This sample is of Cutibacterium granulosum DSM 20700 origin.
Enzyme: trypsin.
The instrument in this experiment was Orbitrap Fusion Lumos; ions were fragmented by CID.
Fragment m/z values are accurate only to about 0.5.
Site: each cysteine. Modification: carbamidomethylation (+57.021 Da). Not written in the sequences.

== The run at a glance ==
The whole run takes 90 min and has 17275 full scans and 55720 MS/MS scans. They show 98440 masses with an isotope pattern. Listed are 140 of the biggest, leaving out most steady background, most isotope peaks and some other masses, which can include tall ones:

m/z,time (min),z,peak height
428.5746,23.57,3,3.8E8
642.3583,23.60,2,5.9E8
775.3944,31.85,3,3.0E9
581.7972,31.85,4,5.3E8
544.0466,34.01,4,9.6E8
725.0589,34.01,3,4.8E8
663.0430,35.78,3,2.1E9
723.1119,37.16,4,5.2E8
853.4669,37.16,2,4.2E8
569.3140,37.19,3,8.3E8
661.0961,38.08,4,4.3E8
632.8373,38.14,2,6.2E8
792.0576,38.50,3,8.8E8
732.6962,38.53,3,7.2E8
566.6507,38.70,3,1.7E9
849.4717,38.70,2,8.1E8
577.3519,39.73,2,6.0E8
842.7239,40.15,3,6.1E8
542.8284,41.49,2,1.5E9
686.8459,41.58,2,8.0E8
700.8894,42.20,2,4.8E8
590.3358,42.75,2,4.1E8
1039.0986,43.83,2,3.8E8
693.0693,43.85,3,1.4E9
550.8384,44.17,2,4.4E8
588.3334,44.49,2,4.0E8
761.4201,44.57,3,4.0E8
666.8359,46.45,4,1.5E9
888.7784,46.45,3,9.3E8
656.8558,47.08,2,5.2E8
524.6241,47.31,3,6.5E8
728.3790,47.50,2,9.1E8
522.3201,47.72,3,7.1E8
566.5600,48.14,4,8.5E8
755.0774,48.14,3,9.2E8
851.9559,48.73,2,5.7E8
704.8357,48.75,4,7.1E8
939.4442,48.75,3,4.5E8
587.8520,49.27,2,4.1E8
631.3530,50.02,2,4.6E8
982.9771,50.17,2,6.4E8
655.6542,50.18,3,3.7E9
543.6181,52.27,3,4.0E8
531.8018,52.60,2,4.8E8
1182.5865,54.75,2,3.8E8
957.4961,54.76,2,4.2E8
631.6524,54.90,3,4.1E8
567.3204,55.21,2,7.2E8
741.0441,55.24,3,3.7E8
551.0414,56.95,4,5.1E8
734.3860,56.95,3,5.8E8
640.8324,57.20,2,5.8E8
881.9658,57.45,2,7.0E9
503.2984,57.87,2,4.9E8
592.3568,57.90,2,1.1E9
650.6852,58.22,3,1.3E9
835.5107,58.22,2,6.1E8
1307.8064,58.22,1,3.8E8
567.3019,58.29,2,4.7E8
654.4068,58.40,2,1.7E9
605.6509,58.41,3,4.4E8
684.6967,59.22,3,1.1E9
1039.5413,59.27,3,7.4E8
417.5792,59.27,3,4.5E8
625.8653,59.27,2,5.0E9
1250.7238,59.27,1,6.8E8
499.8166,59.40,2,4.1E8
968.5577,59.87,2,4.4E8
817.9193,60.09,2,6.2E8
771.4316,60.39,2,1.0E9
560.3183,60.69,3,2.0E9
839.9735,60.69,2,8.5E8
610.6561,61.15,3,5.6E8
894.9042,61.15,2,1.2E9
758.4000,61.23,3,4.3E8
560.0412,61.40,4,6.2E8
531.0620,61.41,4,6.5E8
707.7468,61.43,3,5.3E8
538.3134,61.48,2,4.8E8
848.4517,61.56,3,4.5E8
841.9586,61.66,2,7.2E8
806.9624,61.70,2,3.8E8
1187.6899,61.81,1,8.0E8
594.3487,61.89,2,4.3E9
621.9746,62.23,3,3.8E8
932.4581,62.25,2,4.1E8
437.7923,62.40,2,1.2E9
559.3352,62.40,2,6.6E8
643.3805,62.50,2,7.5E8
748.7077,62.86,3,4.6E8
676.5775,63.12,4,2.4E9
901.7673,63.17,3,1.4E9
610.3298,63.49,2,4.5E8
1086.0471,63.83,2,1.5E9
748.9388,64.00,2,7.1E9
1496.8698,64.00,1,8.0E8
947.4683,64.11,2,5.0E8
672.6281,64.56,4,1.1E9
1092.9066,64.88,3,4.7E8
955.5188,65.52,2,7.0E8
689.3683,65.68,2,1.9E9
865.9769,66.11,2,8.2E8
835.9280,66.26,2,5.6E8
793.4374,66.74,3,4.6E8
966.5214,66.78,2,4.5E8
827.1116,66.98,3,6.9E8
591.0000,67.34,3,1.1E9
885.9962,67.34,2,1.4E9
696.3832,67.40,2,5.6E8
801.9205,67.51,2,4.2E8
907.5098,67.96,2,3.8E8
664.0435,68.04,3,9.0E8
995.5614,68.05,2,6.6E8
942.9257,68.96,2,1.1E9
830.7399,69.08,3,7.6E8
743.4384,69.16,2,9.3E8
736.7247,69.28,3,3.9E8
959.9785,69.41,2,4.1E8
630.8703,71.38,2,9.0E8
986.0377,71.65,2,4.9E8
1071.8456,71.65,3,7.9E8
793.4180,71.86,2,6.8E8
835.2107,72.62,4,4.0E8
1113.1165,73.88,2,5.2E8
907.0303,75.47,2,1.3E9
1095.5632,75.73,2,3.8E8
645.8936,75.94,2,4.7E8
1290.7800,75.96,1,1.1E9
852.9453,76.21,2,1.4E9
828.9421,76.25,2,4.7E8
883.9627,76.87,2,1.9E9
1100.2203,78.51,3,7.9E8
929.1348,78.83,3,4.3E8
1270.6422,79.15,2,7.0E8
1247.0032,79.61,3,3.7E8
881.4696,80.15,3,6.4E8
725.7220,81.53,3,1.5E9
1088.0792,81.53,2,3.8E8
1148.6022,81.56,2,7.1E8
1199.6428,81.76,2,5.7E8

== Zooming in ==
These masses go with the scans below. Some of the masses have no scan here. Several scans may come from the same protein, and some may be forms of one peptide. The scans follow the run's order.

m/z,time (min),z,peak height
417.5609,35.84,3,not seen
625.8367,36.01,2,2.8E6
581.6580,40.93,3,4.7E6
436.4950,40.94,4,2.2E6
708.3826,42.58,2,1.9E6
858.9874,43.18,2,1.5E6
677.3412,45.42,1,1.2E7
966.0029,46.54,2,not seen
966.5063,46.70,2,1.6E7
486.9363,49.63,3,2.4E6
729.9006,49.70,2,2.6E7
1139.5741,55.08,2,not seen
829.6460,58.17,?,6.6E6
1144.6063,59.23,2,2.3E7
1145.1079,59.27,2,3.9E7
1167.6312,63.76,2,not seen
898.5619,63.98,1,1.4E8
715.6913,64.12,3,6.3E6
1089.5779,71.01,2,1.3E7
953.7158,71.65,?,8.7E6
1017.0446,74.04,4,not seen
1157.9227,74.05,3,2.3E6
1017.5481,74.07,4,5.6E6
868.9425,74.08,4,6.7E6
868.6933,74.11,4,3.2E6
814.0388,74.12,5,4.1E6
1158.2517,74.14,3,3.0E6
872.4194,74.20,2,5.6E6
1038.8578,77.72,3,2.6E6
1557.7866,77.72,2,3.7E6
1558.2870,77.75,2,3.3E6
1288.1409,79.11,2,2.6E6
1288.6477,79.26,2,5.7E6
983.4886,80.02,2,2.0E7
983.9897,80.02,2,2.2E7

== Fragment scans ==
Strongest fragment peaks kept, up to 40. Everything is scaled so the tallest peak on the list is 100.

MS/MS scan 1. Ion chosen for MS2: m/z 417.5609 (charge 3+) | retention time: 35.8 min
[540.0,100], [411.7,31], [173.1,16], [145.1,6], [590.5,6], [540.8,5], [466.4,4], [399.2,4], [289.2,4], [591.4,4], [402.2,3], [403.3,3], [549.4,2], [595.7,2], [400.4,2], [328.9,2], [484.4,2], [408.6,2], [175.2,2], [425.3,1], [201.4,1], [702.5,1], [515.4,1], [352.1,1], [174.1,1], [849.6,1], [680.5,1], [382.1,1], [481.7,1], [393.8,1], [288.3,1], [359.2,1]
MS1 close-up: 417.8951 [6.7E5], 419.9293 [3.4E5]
Assignment: ATFRPEFLNR
Reliability: 99%
From: Chaperone protein ClpB (clpB, A0A9X5LTI9)
Identified fragments: b2 173.1; y2 289.2; y3 402.2; prec-H2O^3+ 411.7; y7^2+ 466.4; y8^2+ 540.0; y4 549.4; y9^2+ 590.5

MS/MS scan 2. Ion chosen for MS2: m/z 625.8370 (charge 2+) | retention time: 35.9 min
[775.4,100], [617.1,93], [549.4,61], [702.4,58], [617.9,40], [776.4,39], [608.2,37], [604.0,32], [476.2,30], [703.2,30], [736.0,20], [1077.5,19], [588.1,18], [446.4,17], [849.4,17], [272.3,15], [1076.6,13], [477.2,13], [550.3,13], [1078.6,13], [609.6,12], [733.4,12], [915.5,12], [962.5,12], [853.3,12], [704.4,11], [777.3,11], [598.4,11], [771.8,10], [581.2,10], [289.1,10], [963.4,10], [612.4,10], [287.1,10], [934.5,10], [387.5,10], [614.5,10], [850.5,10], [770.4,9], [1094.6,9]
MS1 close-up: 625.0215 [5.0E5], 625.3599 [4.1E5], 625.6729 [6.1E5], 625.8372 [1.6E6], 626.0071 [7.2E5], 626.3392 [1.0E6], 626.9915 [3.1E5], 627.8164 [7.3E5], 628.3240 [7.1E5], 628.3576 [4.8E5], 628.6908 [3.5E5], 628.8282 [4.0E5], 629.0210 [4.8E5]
Assignment: ATFRPEFLNR
Reliability: 99%
From: Chaperone protein ClpB (clpB, A0A9X5LTI9)
Identified fragments: b5^2+ 287.1; y2 289.1; b4 476.2; b4 iso1 477.2; y4 549.4; y4 iso1 550.3; prec-H2O^2+ 617.1; b6 702.4; b6 iso1 703.2; y6 775.4; y6 iso1 776.4; b7 849.4; b7 iso1 850.5; a8 934.5; b8 962.5; b9 1076.6; y8 1078.6

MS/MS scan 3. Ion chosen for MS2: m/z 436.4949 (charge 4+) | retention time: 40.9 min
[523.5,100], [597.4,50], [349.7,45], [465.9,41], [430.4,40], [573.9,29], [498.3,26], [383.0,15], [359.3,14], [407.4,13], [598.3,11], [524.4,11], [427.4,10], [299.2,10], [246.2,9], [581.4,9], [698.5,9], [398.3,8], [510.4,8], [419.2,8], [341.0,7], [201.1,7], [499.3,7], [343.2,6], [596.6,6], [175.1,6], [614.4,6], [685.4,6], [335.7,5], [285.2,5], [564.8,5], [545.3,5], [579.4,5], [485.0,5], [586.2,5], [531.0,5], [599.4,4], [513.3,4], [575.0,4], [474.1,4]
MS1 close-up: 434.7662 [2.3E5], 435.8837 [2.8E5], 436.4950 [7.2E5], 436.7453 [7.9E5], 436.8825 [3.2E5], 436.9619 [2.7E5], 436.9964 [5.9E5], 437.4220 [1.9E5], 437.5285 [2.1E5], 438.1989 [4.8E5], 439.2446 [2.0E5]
Assignment: IRVEVTDAGKEWLAR
Reliability: 99%
From: Chaperone protein ClpB (clpB, A0A9X5LTI9)
Identified fragments: y1 175.1; y2 246.2; b5^2+ 299.2; b6^2+ 349.7; y3 359.3; y10^3+ 383.0; b7-H2O^2+ 398.3; b7^2+ 407.4; y7^2+ 430.4; y8^2+ 465.9; b4 498.3; b4 iso1 499.3; y9^2+ 523.5; y4 545.3; y10^2+ 573.9; b5-H2O 579.4; b5 597.4; b5 iso1 598.3; y11-H2O^2+ 614.4; b6 698.5

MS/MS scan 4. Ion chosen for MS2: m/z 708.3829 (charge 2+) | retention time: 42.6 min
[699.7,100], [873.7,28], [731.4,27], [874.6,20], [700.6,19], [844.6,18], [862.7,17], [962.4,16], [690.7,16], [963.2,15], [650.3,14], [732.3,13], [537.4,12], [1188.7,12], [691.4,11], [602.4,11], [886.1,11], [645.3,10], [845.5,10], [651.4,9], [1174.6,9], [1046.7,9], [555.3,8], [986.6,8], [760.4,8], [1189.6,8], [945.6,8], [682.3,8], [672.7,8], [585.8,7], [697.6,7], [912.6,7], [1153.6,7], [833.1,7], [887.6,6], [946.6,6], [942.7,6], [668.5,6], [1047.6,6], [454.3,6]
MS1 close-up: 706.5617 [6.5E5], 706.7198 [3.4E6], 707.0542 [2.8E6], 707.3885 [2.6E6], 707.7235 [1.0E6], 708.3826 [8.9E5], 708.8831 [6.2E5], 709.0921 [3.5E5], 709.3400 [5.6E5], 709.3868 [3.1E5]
Assignment: QIQTTIEDQLAR
Reliability: 99%
From: Chaperone protein ClpB (clpB, A0A9X5LTI9)
Identified fragments: b4-NH3 454.3; b5-NH3 555.3; y5 602.4; b6-NH3 668.5; prec-H2O^2+ 699.7; y6 731.4; y6 iso1 732.3; y7 844.6; y7 iso1 845.5; b8-NH3 912.6; y8 945.6; y8 iso1 946.6; y9 1046.7; y9 iso1 1047.6; b10-NH3 1153.6; y10 1174.6

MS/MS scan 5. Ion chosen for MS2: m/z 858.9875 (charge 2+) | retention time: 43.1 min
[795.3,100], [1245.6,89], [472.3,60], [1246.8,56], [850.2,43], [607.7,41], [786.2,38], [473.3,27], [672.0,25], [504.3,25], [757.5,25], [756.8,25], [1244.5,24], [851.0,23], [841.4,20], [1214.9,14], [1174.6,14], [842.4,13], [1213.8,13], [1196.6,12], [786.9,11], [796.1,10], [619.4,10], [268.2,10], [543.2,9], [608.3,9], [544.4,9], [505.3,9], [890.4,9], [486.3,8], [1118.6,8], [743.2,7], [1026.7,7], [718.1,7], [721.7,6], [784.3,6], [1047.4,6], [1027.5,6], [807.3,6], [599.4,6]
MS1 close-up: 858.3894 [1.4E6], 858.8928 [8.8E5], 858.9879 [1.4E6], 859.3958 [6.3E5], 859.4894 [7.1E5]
Assignment: RRPYSVILLDEVEK
Reliability: 90%
From: Chaperone protein ClpB (clpB, A0A9X5LTI9)
Identified fragments: y4-H2O 486.3; y4 504.3; y4 iso1 505.3; b10^2+ 607.7; y5 619.4; b11^2+ 672.0; b12^2+ 721.7; b13^2+ 786.2; prec-H2O^2+ 850.2; b10-NH3 1196.6; b10 1213.8

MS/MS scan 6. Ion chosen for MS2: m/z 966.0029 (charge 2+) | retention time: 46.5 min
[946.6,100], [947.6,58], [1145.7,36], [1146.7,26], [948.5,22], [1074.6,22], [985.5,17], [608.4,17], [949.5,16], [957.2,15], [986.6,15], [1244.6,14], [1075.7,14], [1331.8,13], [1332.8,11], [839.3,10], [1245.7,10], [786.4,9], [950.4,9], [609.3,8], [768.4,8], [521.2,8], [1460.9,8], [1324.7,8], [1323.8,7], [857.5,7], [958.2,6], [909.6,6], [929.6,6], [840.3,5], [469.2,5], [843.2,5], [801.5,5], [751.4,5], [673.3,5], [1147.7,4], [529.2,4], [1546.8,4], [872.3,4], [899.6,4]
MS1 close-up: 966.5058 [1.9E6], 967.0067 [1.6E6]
Assignment: LPSSSGASVAQPQLSGAFAR
Reliability: 99%
From: Chaperone protein ClpB (clpB, A0A9X5LTI9)
Identified fragments: y5 521.2; y6 608.4; y6 iso1 609.3; b9-H2O 768.4; b9 786.4; b10-H2O 839.3; b10-H2O iso1 840.3; b10 857.5; y19^2+ 909.6; y9-NH3 929.6; y9 946.6; y9 iso1 947.6; prec-H2O^2+ 957.2; b11 985.5; y10 1074.6; y10 iso1 1075.7; y11 1145.7; y11 iso1 1146.7; y12 1244.6; y12 iso1 1245.7; b14 1323.8; y13 1331.8; y13 iso1 1332.8; y16 1546.8

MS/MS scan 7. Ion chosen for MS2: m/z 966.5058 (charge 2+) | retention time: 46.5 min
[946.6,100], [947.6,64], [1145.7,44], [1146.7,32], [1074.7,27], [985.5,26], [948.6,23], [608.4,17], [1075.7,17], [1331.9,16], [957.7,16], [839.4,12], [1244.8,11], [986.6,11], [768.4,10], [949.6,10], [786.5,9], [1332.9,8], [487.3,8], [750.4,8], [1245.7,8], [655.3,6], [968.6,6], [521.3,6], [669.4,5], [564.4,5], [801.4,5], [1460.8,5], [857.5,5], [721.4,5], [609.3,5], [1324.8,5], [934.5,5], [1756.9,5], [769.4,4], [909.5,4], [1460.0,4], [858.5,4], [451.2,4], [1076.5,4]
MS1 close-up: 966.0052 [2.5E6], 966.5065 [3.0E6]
Assignment: LPSSSGASVAQPQLSGAFAR selected as M+1
Reliability: 99%
From: Chaperone protein ClpB (clpB, A0A9X5LTI9)
Identified fragments: y5 521.3; y11-H2O^2+ 564.4; y6 608.4; y6 iso1 609.3; b8-H2O 669.4; y7 721.4; b9-H2O 768.4; b9 786.5; b10-H2O 839.4; b10 857.5; y19^2+ 909.5; y9 946.6; y9 iso1 947.6; b11-NH3 968.6; b11 985.5; b11 iso1 986.6; y10 1074.7; y10 iso1 1075.7; y11 1145.7; y11 iso1 1146.7; y12 1244.8; y12 iso1 1245.7; y13 1331.9; y13 iso1 1332.9; y15 1460.0; b19 1756.9

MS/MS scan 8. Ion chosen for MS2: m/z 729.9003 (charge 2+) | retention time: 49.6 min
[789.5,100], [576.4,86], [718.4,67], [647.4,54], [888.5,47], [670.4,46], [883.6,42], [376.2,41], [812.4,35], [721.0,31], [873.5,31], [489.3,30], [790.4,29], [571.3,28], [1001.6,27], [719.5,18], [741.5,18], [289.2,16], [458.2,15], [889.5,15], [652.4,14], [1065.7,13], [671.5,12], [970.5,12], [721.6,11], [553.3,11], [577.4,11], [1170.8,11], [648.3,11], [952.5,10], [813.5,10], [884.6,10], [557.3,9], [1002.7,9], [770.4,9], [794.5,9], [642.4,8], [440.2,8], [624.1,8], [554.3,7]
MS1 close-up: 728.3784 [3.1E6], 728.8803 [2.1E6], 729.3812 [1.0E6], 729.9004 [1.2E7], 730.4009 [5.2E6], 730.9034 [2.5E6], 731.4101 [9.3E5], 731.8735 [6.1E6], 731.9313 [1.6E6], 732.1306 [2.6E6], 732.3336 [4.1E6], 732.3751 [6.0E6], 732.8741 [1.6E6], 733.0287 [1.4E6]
Assignment: ITDGALVAAASLSNR
Reliability: 99%
From: Chaperone protein ClpB (clpB, A0A9X5LTI9)
Identified fragments: y2 289.2; y3 376.2; b5-H2O 440.2; b5 458.2; y4 489.3; b6-H2O 553.3; b6 571.3; y5 576.4; y5 iso1 577.4; a7 642.4; y6 647.4; y6 iso1 648.3; b7-H2O 652.4; b7 670.4; b7 iso1 671.5; y7 718.4; y7 iso1 719.5; prec-H2O^2+ 721.0; b8 741.5; y8 789.5; y8 iso1 790.4; b9-H2O 794.5; b9 812.4; b9 iso1 813.5; b10 883.6; b10 iso1 884.6; y9 888.5; y9 iso1 889.5; b11-H2O 952.5; b11 970.5; y10 1001.6; y10 iso1 1002.7; b12-H2O 1065.7; b13 1170.8

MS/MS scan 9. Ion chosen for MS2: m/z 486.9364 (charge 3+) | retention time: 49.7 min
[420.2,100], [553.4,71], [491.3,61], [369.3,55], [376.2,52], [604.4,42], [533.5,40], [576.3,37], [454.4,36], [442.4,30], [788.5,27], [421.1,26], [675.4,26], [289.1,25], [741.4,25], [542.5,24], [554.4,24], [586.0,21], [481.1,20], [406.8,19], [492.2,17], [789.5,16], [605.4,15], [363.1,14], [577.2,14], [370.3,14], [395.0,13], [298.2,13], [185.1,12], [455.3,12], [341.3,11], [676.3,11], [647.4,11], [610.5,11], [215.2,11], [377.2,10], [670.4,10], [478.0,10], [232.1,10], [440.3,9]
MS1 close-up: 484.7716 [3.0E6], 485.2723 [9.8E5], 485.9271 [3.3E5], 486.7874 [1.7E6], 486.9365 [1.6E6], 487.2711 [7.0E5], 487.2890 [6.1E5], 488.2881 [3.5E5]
Same neutral mass as scan 8, at another charge and at about the same time. Recurring here: that scan's b7, b8, y2, y3, y5 and y6.
Assignment: ITDGALVAAASLSNR
Reliability: 99%
From: Chaperone protein ClpB (clpB, A0A9X5LTI9)
Identified fragments: b2 215.2; y2 289.1; y3 376.2; y3 iso1 377.2; b9^2+ 406.8; b10^2+ 442.4; prec-H2O^3+ 481.1; b12-H2O^2+ 533.5; b12^2+ 542.5; y5 576.3; y5 iso1 577.2; b13^2+ 586.0; y6 647.4; b7 670.4; b8 741.4

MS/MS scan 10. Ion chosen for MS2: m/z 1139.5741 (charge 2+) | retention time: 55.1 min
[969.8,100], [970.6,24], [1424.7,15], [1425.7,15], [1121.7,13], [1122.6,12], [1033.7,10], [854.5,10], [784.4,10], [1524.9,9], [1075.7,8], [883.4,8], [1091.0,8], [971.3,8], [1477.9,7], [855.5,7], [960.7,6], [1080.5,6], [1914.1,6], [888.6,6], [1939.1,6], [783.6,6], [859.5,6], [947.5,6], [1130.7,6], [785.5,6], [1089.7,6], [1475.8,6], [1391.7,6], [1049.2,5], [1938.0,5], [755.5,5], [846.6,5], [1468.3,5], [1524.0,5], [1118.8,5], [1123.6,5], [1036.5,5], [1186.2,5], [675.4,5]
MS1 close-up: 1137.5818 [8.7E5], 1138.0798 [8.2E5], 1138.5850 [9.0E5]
Assignment: LVGAPPGYVGYEEGGQLTESVR
Reliability: 60%
From: Chaperone protein ClpB (clpB, A0A9X5LTI9), if the peptide is right
Identified fragments: y12-H2O^2+ 675.4; b8 755.5; b9 854.5; b9 iso1 855.5; a10 883.4; y18^2+ 969.8; y20^2+ 1033.7; y10 1075.7; prec-H2O^2+ 1130.7; y13 1424.7; y13 iso1 1425.7; y14 1524.0; y18 1938.0; y18 iso1 1939.1

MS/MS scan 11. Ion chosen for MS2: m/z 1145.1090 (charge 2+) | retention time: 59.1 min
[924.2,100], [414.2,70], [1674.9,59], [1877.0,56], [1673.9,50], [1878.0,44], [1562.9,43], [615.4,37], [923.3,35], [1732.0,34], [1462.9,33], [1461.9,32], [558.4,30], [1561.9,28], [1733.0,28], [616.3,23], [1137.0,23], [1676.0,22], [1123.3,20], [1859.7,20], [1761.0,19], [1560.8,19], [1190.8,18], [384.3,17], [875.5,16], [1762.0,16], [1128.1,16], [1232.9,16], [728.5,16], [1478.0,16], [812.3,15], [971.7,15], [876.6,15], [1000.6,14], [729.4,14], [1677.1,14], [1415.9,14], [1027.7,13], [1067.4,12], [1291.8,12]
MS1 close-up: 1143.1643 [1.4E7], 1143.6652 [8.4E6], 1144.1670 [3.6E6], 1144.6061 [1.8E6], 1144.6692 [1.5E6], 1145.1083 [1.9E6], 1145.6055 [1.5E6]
Assignment: AGISDPN[Deamidated]RPTGSFLFLGPTGVGK
Reliability: 65%
Competing matches: AGISDPNRPTGSFLFLGPTGVGK selected as M+1 (confidence 25%)
Either deamidation, or the instrument picked a heavier isotope.
From: Chaperone protein ClpB (clpB, A0A9X5LTI9)
Identified fragments (top candidate): y6 558.4; y7 615.4; y8 728.5; b8 812.3; y9 875.5; y18^2+ 923.3; y10-NH3 971.7; prec-NH3^2+ 1137.0; y15 1478.0; b15 1561.9; b16 1674.9; b16 iso1 1676.0; b17 1732.0; b17 iso1 1733.0

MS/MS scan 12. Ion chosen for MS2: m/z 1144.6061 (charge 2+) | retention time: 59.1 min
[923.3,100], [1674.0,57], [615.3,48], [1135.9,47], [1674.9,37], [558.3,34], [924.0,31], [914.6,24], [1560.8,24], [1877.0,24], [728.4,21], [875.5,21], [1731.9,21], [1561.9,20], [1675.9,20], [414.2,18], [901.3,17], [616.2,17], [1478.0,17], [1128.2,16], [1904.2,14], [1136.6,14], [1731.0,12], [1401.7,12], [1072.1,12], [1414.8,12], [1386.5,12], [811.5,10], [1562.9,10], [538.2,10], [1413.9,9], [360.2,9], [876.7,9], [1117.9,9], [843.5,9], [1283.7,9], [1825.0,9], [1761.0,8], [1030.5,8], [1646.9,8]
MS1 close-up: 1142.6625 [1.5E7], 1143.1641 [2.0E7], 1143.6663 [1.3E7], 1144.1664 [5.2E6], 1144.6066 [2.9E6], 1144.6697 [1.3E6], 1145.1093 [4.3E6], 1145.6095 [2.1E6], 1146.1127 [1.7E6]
Assignment: AGISDPNRPTGSFLFLGPTGVGK
Reliability: 90%
From: Chaperone protein ClpB (clpB, A0A9X5LTI9)
Identified fragments: y4 360.2; y6 558.3; y7 615.3; y7 iso1 616.2; y8 728.4; b8 811.5; y9 875.5; y18^2+ 923.3; prec-H2O^2+ 1135.9; b13-NH3 1283.7; b15 1560.8; b15 iso1 1561.9; b16 1674.0; b16 iso1 1674.9; b17 or y17-NH3 1731.0

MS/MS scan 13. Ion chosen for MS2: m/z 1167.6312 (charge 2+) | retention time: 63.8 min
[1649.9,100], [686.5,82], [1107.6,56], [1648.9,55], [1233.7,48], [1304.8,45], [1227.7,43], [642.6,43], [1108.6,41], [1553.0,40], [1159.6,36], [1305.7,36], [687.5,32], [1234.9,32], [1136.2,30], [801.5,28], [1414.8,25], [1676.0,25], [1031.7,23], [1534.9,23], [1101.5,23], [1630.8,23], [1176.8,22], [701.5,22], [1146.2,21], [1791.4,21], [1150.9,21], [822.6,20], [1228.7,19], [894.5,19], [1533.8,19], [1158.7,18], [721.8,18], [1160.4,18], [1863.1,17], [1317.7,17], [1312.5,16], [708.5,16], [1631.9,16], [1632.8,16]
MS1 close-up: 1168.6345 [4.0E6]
Assignment: RFQQVYVGEPTVEDTIAILR
Reliability: 90%
From: Chaperone protein ClpB (clpB, A0A9X5LTI9)
Identified fragments: y6 686.5; y6 iso1 687.5; y7 801.5; b6 822.6; b9 1107.6; b9 iso1 1108.6; prec-H2O^2+ 1158.7; prec-NH3^2+ 1159.6; y11 1227.7; y11 iso1 1228.7; b13 1533.8; b14-H2O 1630.8; b14-H2O iso1 1631.9; b14 1648.9; y15 1676.0; b16 1863.1

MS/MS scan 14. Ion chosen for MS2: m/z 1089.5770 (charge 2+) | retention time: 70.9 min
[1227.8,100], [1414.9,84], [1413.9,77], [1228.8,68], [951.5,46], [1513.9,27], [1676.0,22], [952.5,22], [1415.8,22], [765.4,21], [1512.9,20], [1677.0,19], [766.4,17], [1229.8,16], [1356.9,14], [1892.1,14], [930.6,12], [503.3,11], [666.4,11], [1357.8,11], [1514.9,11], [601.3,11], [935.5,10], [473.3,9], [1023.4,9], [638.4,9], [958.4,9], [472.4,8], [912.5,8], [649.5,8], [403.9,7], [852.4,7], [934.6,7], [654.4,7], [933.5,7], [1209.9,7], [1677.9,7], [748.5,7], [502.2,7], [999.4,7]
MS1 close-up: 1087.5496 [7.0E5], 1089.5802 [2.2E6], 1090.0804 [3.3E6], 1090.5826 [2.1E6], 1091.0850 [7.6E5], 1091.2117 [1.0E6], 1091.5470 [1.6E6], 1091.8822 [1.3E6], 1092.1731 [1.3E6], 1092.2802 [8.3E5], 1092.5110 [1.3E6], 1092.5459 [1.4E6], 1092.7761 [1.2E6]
Compared with scan 13, this peptide measures about 156.11 Da lighter. The peaks in common include scan 13's y11 and y15. Shifted by that mass: that scan's b6 to 666.4 (b5 here), b9 to 951.5 (b8 here).
Assignment: FQQVYVGEPTVEDTIAILR
Reliability: 99%
From: Chaperone protein ClpB (clpB, A0A9X5LTI9)
Identified fragments: y4 472.4; b4 503.3; a5 638.4; b5-NH3 649.5; b5 666.4; b6-NH3 748.5; b6 765.4; y8 930.6; b8-H2O 933.5; b8-NH3 934.6; b8 951.5; b8 iso1 952.5; y11-H2O 1209.9; y11 1227.8; y11 iso1 1228.8; y12 1356.9; y12 iso1 1357.8; y13 1413.9; y13 iso1 1414.9; y14 1512.9; y15 1676.0; y15 iso1 1677.0

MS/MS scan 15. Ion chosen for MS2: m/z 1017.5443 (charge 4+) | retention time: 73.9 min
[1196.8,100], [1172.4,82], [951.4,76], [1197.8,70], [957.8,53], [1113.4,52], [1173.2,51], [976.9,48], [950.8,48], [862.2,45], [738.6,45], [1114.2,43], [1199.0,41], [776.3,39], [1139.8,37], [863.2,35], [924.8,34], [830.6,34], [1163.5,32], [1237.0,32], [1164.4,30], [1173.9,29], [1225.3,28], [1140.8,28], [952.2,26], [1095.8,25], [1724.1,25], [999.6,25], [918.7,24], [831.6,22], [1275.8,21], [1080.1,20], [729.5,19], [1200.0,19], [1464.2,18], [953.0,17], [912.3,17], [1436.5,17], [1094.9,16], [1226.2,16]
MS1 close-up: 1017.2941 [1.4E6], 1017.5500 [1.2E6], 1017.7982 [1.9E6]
Assignment: HALAHGN[Deamidated]PSVEPSHLLHALFTIPDNTVGPLVTSLGIDPK selected as M+1
Reliability: 45%
Competing matches: HALAHGNPSVEPSHLLHALFTIPDN[Deamidated]TVGPLVTSLGIDPK selected as M+1 (confidence 40%); HALAHGNPSVEPSHLLHALFTIPDNTVGPLVTSLGIDPK selected as M+2 (confidence 10%)
Either deamidation, or the instrument picked a heavier isotope.
From: Chaperone protein ClpB (clpB, A0A9X5LTI9)
Identified fragments (top candidate): y7 729.5; y8 830.6; y17^2+ 862.2; y18^2+ or b26-H2O^3+ 918.7; b26^3+ 924.8; b27^3+ 957.8; b28^3+ 976.9; b32^3+ 1113.4; y11 1139.8; y11 iso1 1140.8; y12 1196.8; y12 iso1 1197.8; b36^3+ 1237.0; b28^2+ 1464.2

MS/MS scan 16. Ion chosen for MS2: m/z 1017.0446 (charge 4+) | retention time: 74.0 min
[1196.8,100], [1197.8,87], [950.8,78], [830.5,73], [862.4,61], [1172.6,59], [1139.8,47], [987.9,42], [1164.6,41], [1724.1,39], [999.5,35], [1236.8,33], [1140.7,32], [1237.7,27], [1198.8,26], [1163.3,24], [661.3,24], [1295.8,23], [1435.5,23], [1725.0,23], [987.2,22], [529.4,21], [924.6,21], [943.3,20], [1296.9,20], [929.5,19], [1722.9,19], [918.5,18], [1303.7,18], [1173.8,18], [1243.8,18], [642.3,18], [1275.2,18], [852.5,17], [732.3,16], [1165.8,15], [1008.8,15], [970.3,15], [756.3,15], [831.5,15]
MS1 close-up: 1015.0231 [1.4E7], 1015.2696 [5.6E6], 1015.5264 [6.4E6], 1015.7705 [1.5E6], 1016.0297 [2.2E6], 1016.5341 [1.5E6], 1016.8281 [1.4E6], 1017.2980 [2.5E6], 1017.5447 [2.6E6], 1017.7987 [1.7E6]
Assignment: HALAHGNPSVEPSHLLHALFTIPDNTVGPLVTSLGIDPK
Reliability: 90%
From: Chaperone protein ClpB (clpB, A0A9X5LTI9)
Identified fragments: y5 529.4; y15^2+ 756.3; y8 830.5; y8 iso1 831.5; b24^3+ 852.5; b26^3+ 924.6; y9 929.5; b29^3+ 1008.8; y11 1139.8; y11 iso1 1140.7; b22-H2O^2+ 1163.3; y12 1196.8; y12 iso1 1197.8; b36^3+ 1236.8; y13 1295.8; y13 iso1 1296.9; b27^2+ 1435.5; y17 1722.9

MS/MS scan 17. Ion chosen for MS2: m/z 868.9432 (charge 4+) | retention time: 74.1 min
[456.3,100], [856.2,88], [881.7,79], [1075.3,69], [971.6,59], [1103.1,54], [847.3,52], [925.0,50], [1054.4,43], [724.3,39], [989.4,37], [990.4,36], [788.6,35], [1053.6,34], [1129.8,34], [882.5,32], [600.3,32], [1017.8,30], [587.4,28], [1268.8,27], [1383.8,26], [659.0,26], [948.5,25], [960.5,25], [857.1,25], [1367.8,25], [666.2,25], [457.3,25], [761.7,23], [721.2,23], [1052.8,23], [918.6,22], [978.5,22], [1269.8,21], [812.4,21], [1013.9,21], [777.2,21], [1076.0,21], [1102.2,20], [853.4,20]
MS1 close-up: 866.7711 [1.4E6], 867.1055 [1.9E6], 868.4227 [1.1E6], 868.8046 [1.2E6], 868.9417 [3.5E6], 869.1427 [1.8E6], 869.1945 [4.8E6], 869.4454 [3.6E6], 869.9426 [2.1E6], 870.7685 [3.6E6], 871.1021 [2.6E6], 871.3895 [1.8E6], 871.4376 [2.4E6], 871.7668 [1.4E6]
Assignment: VITFIDELHTVVGAGASGEGAMDAGNMLKPMLAR selected as M+1
Reliability: 85%
From: Chaperone protein ClpB (clpB, A0A9X5LTI9)
Identified fragments: y5 587.4; y12^2+ 659.0; y13^2+ 724.3; b15^2+ 777.2; y15^2+ 788.6; b16^2+ 812.4; b17^2+ 856.2; y17^2+ 881.7; y18^2+ 925.0; y19^2+ 960.5; y20^2+ 989.4; y22^2+ 1052.8; b11 1268.8; b11 iso1 1269.8; b12 1367.8

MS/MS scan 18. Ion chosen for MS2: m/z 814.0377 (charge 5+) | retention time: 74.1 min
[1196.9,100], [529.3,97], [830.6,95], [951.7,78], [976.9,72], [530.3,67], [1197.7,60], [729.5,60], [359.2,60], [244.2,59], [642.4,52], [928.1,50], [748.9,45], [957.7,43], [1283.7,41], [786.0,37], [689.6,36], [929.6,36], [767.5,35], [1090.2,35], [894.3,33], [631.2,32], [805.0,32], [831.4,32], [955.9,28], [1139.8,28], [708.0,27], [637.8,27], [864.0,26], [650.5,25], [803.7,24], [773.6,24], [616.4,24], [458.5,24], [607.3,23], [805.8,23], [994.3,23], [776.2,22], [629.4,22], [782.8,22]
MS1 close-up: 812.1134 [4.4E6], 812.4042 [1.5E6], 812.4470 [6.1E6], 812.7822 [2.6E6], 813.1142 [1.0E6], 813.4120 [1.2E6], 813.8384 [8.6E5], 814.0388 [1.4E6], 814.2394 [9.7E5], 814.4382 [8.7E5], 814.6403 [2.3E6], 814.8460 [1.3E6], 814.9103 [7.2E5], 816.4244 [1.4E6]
Assignment: HALAHGN[Deamidated]PSVEPSHLLHALFTIPDNTVGPLVTSLGIDPK
Reliability: 40%
Competing matches: HALAHGNPSVEPSHLLHALFTIPDNTVGPLVTSLGIDPK selected as M+1 (confidence 35%); HALAHGNPSVEPSHLLHALFTIPDN[Deamidated]TVGPLVTSLGIDPK (confidence 10%)
Either deamidation, or the instrument picked a heavier isotope.
From: Chaperone protein ClpB (clpB, A0A9X5LTI9)
Identified fragments (top candidate): y2 244.2; y3 359.2; y5 529.3; y6 642.4; y7 729.5; y8 830.6; y8 iso1 831.4; y9 929.6; b27^3+ 957.7; b28^3+ 976.9; y31^3+ or y21-H2O^2+ 1090.2; y11 1139.8; y12 1196.9; y12 iso1 1197.7

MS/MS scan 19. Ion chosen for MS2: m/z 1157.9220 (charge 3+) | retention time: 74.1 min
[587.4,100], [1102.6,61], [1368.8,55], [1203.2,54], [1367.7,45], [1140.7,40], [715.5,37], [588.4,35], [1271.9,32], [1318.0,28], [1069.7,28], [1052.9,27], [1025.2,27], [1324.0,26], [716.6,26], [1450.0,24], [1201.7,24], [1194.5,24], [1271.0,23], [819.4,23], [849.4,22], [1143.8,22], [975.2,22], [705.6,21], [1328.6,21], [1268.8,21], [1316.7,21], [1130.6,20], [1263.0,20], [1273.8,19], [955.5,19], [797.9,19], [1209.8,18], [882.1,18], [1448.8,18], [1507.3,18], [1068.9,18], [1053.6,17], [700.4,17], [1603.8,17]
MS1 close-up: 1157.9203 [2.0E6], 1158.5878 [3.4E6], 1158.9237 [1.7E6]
Assignment: VITFIDELHTVVGAGASGEGAMDAGNMLKPMLAR
Reliability: 90%
From: Chaperone protein ClpB (clpB, A0A9X5LTI9)
Identified fragments: y5 587.4; y5 iso1 588.4; y6 715.5; y22^2+ 1052.9; b22-H2O^2+ 1069.7; y23^2+ 1102.6; y10 1130.6; y11 1201.7; b11 1268.8; y26^2+ 1271.0; y12 1316.7; b12 1367.7; y29^2+ 1450.0

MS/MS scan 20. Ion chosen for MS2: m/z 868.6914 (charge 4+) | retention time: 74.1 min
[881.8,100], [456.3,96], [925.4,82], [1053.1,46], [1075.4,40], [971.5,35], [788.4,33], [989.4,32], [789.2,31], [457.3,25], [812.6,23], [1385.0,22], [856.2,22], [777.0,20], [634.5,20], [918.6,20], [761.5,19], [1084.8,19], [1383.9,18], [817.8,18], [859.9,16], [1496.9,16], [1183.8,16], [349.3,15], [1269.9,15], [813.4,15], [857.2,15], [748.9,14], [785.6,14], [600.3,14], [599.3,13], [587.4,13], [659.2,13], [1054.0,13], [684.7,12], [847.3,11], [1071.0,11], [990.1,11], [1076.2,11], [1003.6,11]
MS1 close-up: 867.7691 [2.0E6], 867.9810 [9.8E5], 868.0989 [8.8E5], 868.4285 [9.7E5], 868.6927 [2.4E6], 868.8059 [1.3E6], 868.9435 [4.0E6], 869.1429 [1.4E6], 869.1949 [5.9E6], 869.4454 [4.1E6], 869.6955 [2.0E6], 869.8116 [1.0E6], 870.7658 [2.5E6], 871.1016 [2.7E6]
Assignment: VITFIDELHTVVGAGASGEGAMDAGNMLKPMLAR
Reliability: 90%
From: Chaperone protein ClpB (clpB, A0A9X5LTI9)
Identified fragments: y5 587.4; b12^2+ 684.7; b14^2+ 748.9; b15^2+ 777.0; y15^2+ 788.4; b16^2+ 812.6; b17^2+ 856.2; y17^2+ 881.8; y18^2+ 925.4; y20^2+ 989.4; y22^2+ 1053.1; y11-H2O 1183.8

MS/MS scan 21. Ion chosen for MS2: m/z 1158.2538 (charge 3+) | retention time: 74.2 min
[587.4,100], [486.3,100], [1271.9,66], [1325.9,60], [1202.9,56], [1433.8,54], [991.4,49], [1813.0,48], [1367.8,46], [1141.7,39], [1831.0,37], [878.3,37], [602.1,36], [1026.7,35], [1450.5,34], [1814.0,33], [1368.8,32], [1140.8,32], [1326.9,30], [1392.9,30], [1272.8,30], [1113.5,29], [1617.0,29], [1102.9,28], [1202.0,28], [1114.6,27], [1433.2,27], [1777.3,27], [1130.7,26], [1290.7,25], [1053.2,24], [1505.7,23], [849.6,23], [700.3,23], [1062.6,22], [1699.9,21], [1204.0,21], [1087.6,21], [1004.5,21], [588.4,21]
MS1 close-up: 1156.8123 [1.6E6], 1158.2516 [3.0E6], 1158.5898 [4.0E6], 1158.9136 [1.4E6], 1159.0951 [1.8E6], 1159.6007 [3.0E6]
Assignment: VITFIDELHTVVGAGASGEGAMDAGNMLKPMLAR selected as M+1
Reliability: 15%
Competing matches: VITFIDELHTVVGAGASGEGAMDAGN[Deamidated]MLKPMLAR (confidence 15%)
Either deamidation, or the instrument picked a heavier isotope.
From: Chaperone protein ClpB (clpB, A0A9X5LTI9), if the peptide is right
Identified fragments (top candidate): y5 587.4; y5 iso1 588.4; y22^2+ 1053.2; y32^3+ 1087.6; y23^2+ 1102.9; y10-NH3 1113.5; y10 1130.7; y25^2+ 1202.9; b12 1367.8; b12 iso1 1368.8

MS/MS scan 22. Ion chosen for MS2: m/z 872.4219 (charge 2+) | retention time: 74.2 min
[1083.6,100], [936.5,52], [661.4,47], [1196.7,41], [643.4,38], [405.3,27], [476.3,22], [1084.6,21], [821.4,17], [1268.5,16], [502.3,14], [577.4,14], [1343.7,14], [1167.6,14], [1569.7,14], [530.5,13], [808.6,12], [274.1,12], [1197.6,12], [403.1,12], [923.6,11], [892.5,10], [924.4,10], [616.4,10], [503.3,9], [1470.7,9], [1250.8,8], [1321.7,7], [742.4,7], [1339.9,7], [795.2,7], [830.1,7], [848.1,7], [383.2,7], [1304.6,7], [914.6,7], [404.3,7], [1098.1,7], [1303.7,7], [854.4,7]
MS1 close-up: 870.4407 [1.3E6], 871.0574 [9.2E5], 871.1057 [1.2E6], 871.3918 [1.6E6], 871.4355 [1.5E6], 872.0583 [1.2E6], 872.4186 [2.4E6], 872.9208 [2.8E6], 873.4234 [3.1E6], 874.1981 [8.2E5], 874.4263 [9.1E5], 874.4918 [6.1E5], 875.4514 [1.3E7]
Assignment: SLAEFLFDDETAMVR
Reliability: 99%
From: Chaperone protein ClpB (clpB, A0A9X5LTI9)
Identified fragments: y2 274.1; b4-H2O 383.2; y3 405.3; y4 476.3; b5-H2O 530.5; y5 577.4; b6-H2O 643.4; b6 661.4; b7 808.6; y7 821.4; b8 923.6; y8 936.5; y9 1083.6; y9 iso1 1084.6; b10 1167.6; y10 1196.7; y10 iso1 1197.6; b11-H2O 1250.8; b11 1268.5; b12-H2O 1321.7; y11 1343.7; b13 1470.7; b14 1569.7

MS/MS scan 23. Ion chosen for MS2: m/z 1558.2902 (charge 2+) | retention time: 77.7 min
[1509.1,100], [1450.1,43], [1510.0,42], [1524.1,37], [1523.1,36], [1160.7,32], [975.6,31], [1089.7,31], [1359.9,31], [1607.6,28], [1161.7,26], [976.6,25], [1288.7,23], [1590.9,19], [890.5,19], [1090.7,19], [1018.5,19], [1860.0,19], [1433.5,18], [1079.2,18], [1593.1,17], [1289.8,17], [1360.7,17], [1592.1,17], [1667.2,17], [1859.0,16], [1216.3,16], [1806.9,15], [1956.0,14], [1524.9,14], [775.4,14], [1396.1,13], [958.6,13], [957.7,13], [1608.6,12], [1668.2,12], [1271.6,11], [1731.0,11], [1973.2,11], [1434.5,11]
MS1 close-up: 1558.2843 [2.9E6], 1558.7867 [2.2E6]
Assignment: ASEILYGQIPALEQELAQAAQDEQEITR selected as M+1
Reliability: 40%
Competing matches: ASEILYGQIPALEQELAQ[Deamidated]AAQDEQEITR (confidence 30%); ASEILYGQIPALEQ[Deamidated]ELAQAAQDEQEITR (confidence 20%)
Either deamidation, or the instrument picked a heavier isotope.
From: Chaperone protein ClpB (clpB, A0A9X5LTI9)
Identified fragments (top candidate): y6 775.4; y7 890.5; b9-H2O 957.7; b9-NH3 958.6; b9 975.6; y8 1018.5; y9 1089.7; y9 iso1 1090.7; y10 1160.7; y10 iso1 1161.7; y11-NH3 1271.6; y11 1288.7; y11 iso1 1289.8; y12 1359.9; y12 iso1 1360.7; y16 1859.0; y16 iso1 1860.0

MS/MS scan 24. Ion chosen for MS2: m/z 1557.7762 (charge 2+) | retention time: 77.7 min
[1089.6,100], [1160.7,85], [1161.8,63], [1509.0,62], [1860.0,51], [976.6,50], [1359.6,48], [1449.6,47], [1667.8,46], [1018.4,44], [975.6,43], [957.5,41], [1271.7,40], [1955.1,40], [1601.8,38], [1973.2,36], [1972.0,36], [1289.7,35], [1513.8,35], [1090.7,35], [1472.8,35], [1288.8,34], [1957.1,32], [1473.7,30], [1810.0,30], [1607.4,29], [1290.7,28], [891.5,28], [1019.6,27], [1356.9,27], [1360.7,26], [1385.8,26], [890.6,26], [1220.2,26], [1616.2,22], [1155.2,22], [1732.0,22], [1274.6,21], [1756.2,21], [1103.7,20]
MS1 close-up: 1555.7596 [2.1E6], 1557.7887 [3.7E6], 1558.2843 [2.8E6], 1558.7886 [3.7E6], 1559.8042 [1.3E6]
Assignment: ASEILYGQIPALEQELAQAAQDEQEITR
Reliability: 90%
From: Chaperone protein ClpB (clpB, A0A9X5LTI9)
Identified fragments: y7 890.6; b9-H2O 957.5; b9 975.6; y8 1018.4; y8 iso1 1019.6; y9 1089.6; y9 iso1 1090.7; y10 1160.7; y10 iso1 1161.8; y11 1288.8; y12 1359.6; y12 iso1 1360.7; b13 1385.8; y13 1472.8; y13 iso1 1473.7; b14 1513.8; y14 1601.8; b16 1756.2; b17-NH3 1810.0; b18 1955.1; y17 1972.0; y17 iso1 1973.2

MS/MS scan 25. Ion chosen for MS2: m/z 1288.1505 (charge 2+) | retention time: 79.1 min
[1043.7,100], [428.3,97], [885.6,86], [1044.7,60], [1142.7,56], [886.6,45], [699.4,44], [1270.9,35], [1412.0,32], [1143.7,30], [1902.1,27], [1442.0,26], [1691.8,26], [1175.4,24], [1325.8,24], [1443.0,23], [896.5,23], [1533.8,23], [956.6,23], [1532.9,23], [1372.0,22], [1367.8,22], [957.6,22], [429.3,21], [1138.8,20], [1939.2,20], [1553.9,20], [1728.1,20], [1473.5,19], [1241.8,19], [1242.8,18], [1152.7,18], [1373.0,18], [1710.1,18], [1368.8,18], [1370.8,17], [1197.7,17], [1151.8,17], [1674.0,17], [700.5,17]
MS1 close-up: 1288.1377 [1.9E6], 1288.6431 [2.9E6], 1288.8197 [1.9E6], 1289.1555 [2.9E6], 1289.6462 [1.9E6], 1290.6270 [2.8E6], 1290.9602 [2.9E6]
Assignment: MVSEEVSGTDVAEVVSAWTGIPVGR
Reliability: 90%
From: Chaperone protein ClpB (clpB, A0A9X5LTI9)
Identified fragments: y4 428.3; y7 699.4; y7 iso1 700.5; y8 885.6; y8 iso1 886.6; y9 956.6; y10 1043.7; y10 iso1 1044.7; y11 1142.7; y11 iso1 1143.7; y12 1241.8; y12 iso1 1242.8; y13 1370.8; y14 1442.0; y14 iso1 1443.0; b15 1532.9; b15 iso1 1533.8

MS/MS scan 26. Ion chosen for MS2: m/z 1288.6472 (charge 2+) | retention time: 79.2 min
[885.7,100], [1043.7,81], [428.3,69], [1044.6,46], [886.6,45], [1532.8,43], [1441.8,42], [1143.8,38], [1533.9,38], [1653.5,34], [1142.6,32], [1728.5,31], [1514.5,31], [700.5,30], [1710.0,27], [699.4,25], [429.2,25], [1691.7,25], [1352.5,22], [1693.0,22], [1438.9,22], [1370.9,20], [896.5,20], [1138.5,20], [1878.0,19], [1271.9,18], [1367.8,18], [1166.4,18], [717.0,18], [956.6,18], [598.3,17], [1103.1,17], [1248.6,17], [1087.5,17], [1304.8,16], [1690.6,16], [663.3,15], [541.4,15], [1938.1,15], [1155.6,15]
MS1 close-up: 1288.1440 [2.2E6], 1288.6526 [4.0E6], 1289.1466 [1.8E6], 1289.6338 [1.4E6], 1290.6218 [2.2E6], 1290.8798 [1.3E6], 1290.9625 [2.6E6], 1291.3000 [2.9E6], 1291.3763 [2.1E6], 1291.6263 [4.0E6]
Assignment: MVSEEVSGTDVAEVVSAWTGIPVGR selected as M+1
Reliability: 90%
From: Chaperone protein ClpB (clpB, A0A9X5LTI9)
Identified fragments: y4 428.3; y5 541.4; y6 598.3; y7 699.4; y8 885.7; y8 iso1 886.6; y9 956.6; y10 1043.7; y10 iso1 1044.6; y11 1142.6; y13 1370.9; y14 1441.8; b15 1532.8; b15 iso1 1533.9; b17 1690.6

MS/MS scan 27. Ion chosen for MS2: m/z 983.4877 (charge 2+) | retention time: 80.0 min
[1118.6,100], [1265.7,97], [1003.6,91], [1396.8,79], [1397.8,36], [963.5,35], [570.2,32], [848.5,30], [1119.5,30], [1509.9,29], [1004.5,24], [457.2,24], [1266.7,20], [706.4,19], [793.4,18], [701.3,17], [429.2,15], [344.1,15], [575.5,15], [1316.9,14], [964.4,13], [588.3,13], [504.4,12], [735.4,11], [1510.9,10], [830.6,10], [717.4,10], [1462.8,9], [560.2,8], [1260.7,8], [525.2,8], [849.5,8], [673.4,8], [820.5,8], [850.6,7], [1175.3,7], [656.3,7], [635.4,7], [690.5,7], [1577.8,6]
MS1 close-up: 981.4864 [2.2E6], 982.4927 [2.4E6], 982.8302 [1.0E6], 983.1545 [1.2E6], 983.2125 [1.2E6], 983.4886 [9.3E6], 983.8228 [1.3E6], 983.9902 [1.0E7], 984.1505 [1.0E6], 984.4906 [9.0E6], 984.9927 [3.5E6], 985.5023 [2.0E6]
Assignment: LDDIIMFDPLSMADLTR
Reliability: 99%
From: Chaperone protein ClpB (clpB, A0A9X5LTI9)
Identified fragments: b3 344.1; a4 429.2; b4 457.2; y4 504.4; y10^2+ 560.2; b5 570.2; y5 575.5; a6 673.4; b6 701.3; y6 706.4; y7 793.4; a7 820.5; b7-H2O 830.6; b7 848.5; b7 iso1 849.5; b8 963.5; b8 iso1 964.4; y9 1003.6; y9 iso1 1004.5; y10 1118.6; y10 iso1 1119.5; b11 1260.7; y11 1265.7; y11 iso1 1266.7; y12 1396.8; y12 iso1 1397.8; b13 1462.8; y13 1509.9; y13 iso1 1510.9; b14 1577.8

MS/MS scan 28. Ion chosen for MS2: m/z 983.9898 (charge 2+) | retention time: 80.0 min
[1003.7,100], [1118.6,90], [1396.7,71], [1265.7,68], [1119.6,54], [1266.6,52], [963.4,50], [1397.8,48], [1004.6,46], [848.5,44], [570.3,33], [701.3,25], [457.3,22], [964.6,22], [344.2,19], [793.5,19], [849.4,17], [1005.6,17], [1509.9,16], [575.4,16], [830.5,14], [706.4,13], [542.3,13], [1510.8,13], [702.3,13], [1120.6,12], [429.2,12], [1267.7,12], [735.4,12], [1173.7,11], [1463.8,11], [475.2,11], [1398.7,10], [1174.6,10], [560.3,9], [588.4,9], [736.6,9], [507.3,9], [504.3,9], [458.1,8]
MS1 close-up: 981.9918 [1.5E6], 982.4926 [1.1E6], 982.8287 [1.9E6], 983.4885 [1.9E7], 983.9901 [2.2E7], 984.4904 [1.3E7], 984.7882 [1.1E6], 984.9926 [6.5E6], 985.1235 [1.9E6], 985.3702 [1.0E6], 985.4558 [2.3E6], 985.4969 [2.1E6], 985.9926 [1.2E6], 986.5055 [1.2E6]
Assignment: LDDIIMFDPLSMADLTR selected as M+1
Reliability: 99%
From: Chaperone protein ClpB (clpB, A0A9X5LTI9)
Identified fragments: b3 344.2; a4 429.2; b4 457.3; b4 iso1 458.1; y4 504.3; a5 542.3; b5 570.3; y5 575.4; b6 701.3; b6 iso1 702.3; y6 706.4; y7 793.5; b7-H2O 830.5; b7 848.5; b7 iso1 849.4; b8 963.4; b8 iso1 964.6; y9 1003.7; y9 iso1 1004.6; y10 1118.6; y10 iso1 1119.6; b10 1173.7; b10 iso1 1174.6; y11 1265.7; y11 iso1 1266.6; y12 1396.7; y12 iso1 1397.8; y13 1509.9; y13 iso1 1510.8

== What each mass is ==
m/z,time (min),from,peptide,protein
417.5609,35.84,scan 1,ATFRPEFLNR,clpB
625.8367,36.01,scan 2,ATFRPEFLNR,clpB
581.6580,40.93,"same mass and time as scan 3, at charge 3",IRVEVTDAGKEWLAR,clpB
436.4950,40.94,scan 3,IRVEVTDAGKEWLAR,clpB
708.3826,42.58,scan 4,QIQTTIEDQLAR,clpB
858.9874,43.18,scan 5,RRPYSVILLDEVEK,clpB
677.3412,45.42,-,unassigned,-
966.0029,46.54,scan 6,LPSSSGASVAQPQLSGAFAR,clpB
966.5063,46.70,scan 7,LPSSSGASVAQPQLSGAFAR selected as M+1,clpB
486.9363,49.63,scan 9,ITDGALVAAASLSNR,clpB
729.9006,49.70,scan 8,ITDGALVAAASLSNR,clpB
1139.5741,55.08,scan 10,LVGAPPGYVGYEEGGQLTESVR (uncertain),"clpB, if the peptide is right"
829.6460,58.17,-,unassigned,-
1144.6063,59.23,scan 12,AGISDPNRPTGSFLFLGPTGVGK,clpB
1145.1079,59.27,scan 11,AGISDPN[Deamidated]RPTGSFLFLGPTGVGK (uncertain),clpB
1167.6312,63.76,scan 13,RFQQVYVGEPTVEDTIAILR,clpB
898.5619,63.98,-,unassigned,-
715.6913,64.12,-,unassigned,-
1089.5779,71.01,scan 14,FQQVYVGEPTVEDTIAILR,clpB
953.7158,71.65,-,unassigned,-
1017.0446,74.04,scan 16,HALAHGNPSVEPSHLLHALFTIPDNTVGPLVTSLGIDPK,clpB
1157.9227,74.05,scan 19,VITFIDELHTVVGAGASGEGAMDAGNMLKPMLAR,clpB
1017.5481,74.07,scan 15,HALAHGN[Deamidated]PSVEPSHLLHALFTIPDNTVGPLVTSLGIDPK selected as M+1 (uncertain),clpB
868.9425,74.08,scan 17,VITFIDELHTVVGAGASGEGAMDAGNMLKPMLAR selected as M+1,clpB
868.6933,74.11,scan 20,VITFIDELHTVVGAGASGEGAMDAGNMLKPMLAR,clpB
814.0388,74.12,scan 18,HALAHGN[Deamidated]PSVEPSHLLHALFTIPDNTVGPLVTSLGIDPK (uncertain),clpB
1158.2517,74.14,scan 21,VITFIDELHTVVGAGASGEGAMDAGNMLKPMLAR selected as M+1 (only a guess),"clpB, if the peptide is right"
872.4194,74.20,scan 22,SLAEFLFDDETAMVR,clpB
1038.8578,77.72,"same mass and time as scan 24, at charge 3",ASEILYGQIPALEQELAQAAQDEQEITR,clpB
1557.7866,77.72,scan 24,ASEILYGQIPALEQELAQAAQDEQEITR,clpB
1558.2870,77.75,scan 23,ASEILYGQIPALEQELAQAAQDEQEITR selected as M+1 (uncertain),clpB
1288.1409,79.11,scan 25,MVSEEVSGTDVAEVVSAWTGIPVGR,clpB
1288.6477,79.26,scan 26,MVSEEVSGTDVAEVVSAWTGIPVGR selected as M+1,clpB
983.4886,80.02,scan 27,LDDIIMFDPLSMADLTR,clpB
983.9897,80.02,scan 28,LDDIIMFDPLSMADLTR selected as M+1,clpB

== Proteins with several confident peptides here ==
- Scans 1, 2, 3, 4, 5, 6, 7, 8, 9, 11, 12, 13, 14, 15, 16, 17, 18, 19, 20, 22, 23, 24, 25, 26, 27 and 28: 15 peptides of Chaperone protein ClpB (clpB, A0A9X5LTI9). These scans cover residues 19-57, 70-89, 273-306, 333-352, 366-380, 499-551, 590-612, 618-632, 669-682, 746-772, 790-804 and 819-830 of its 857 residues. Scans 10 and 21 may belong here too.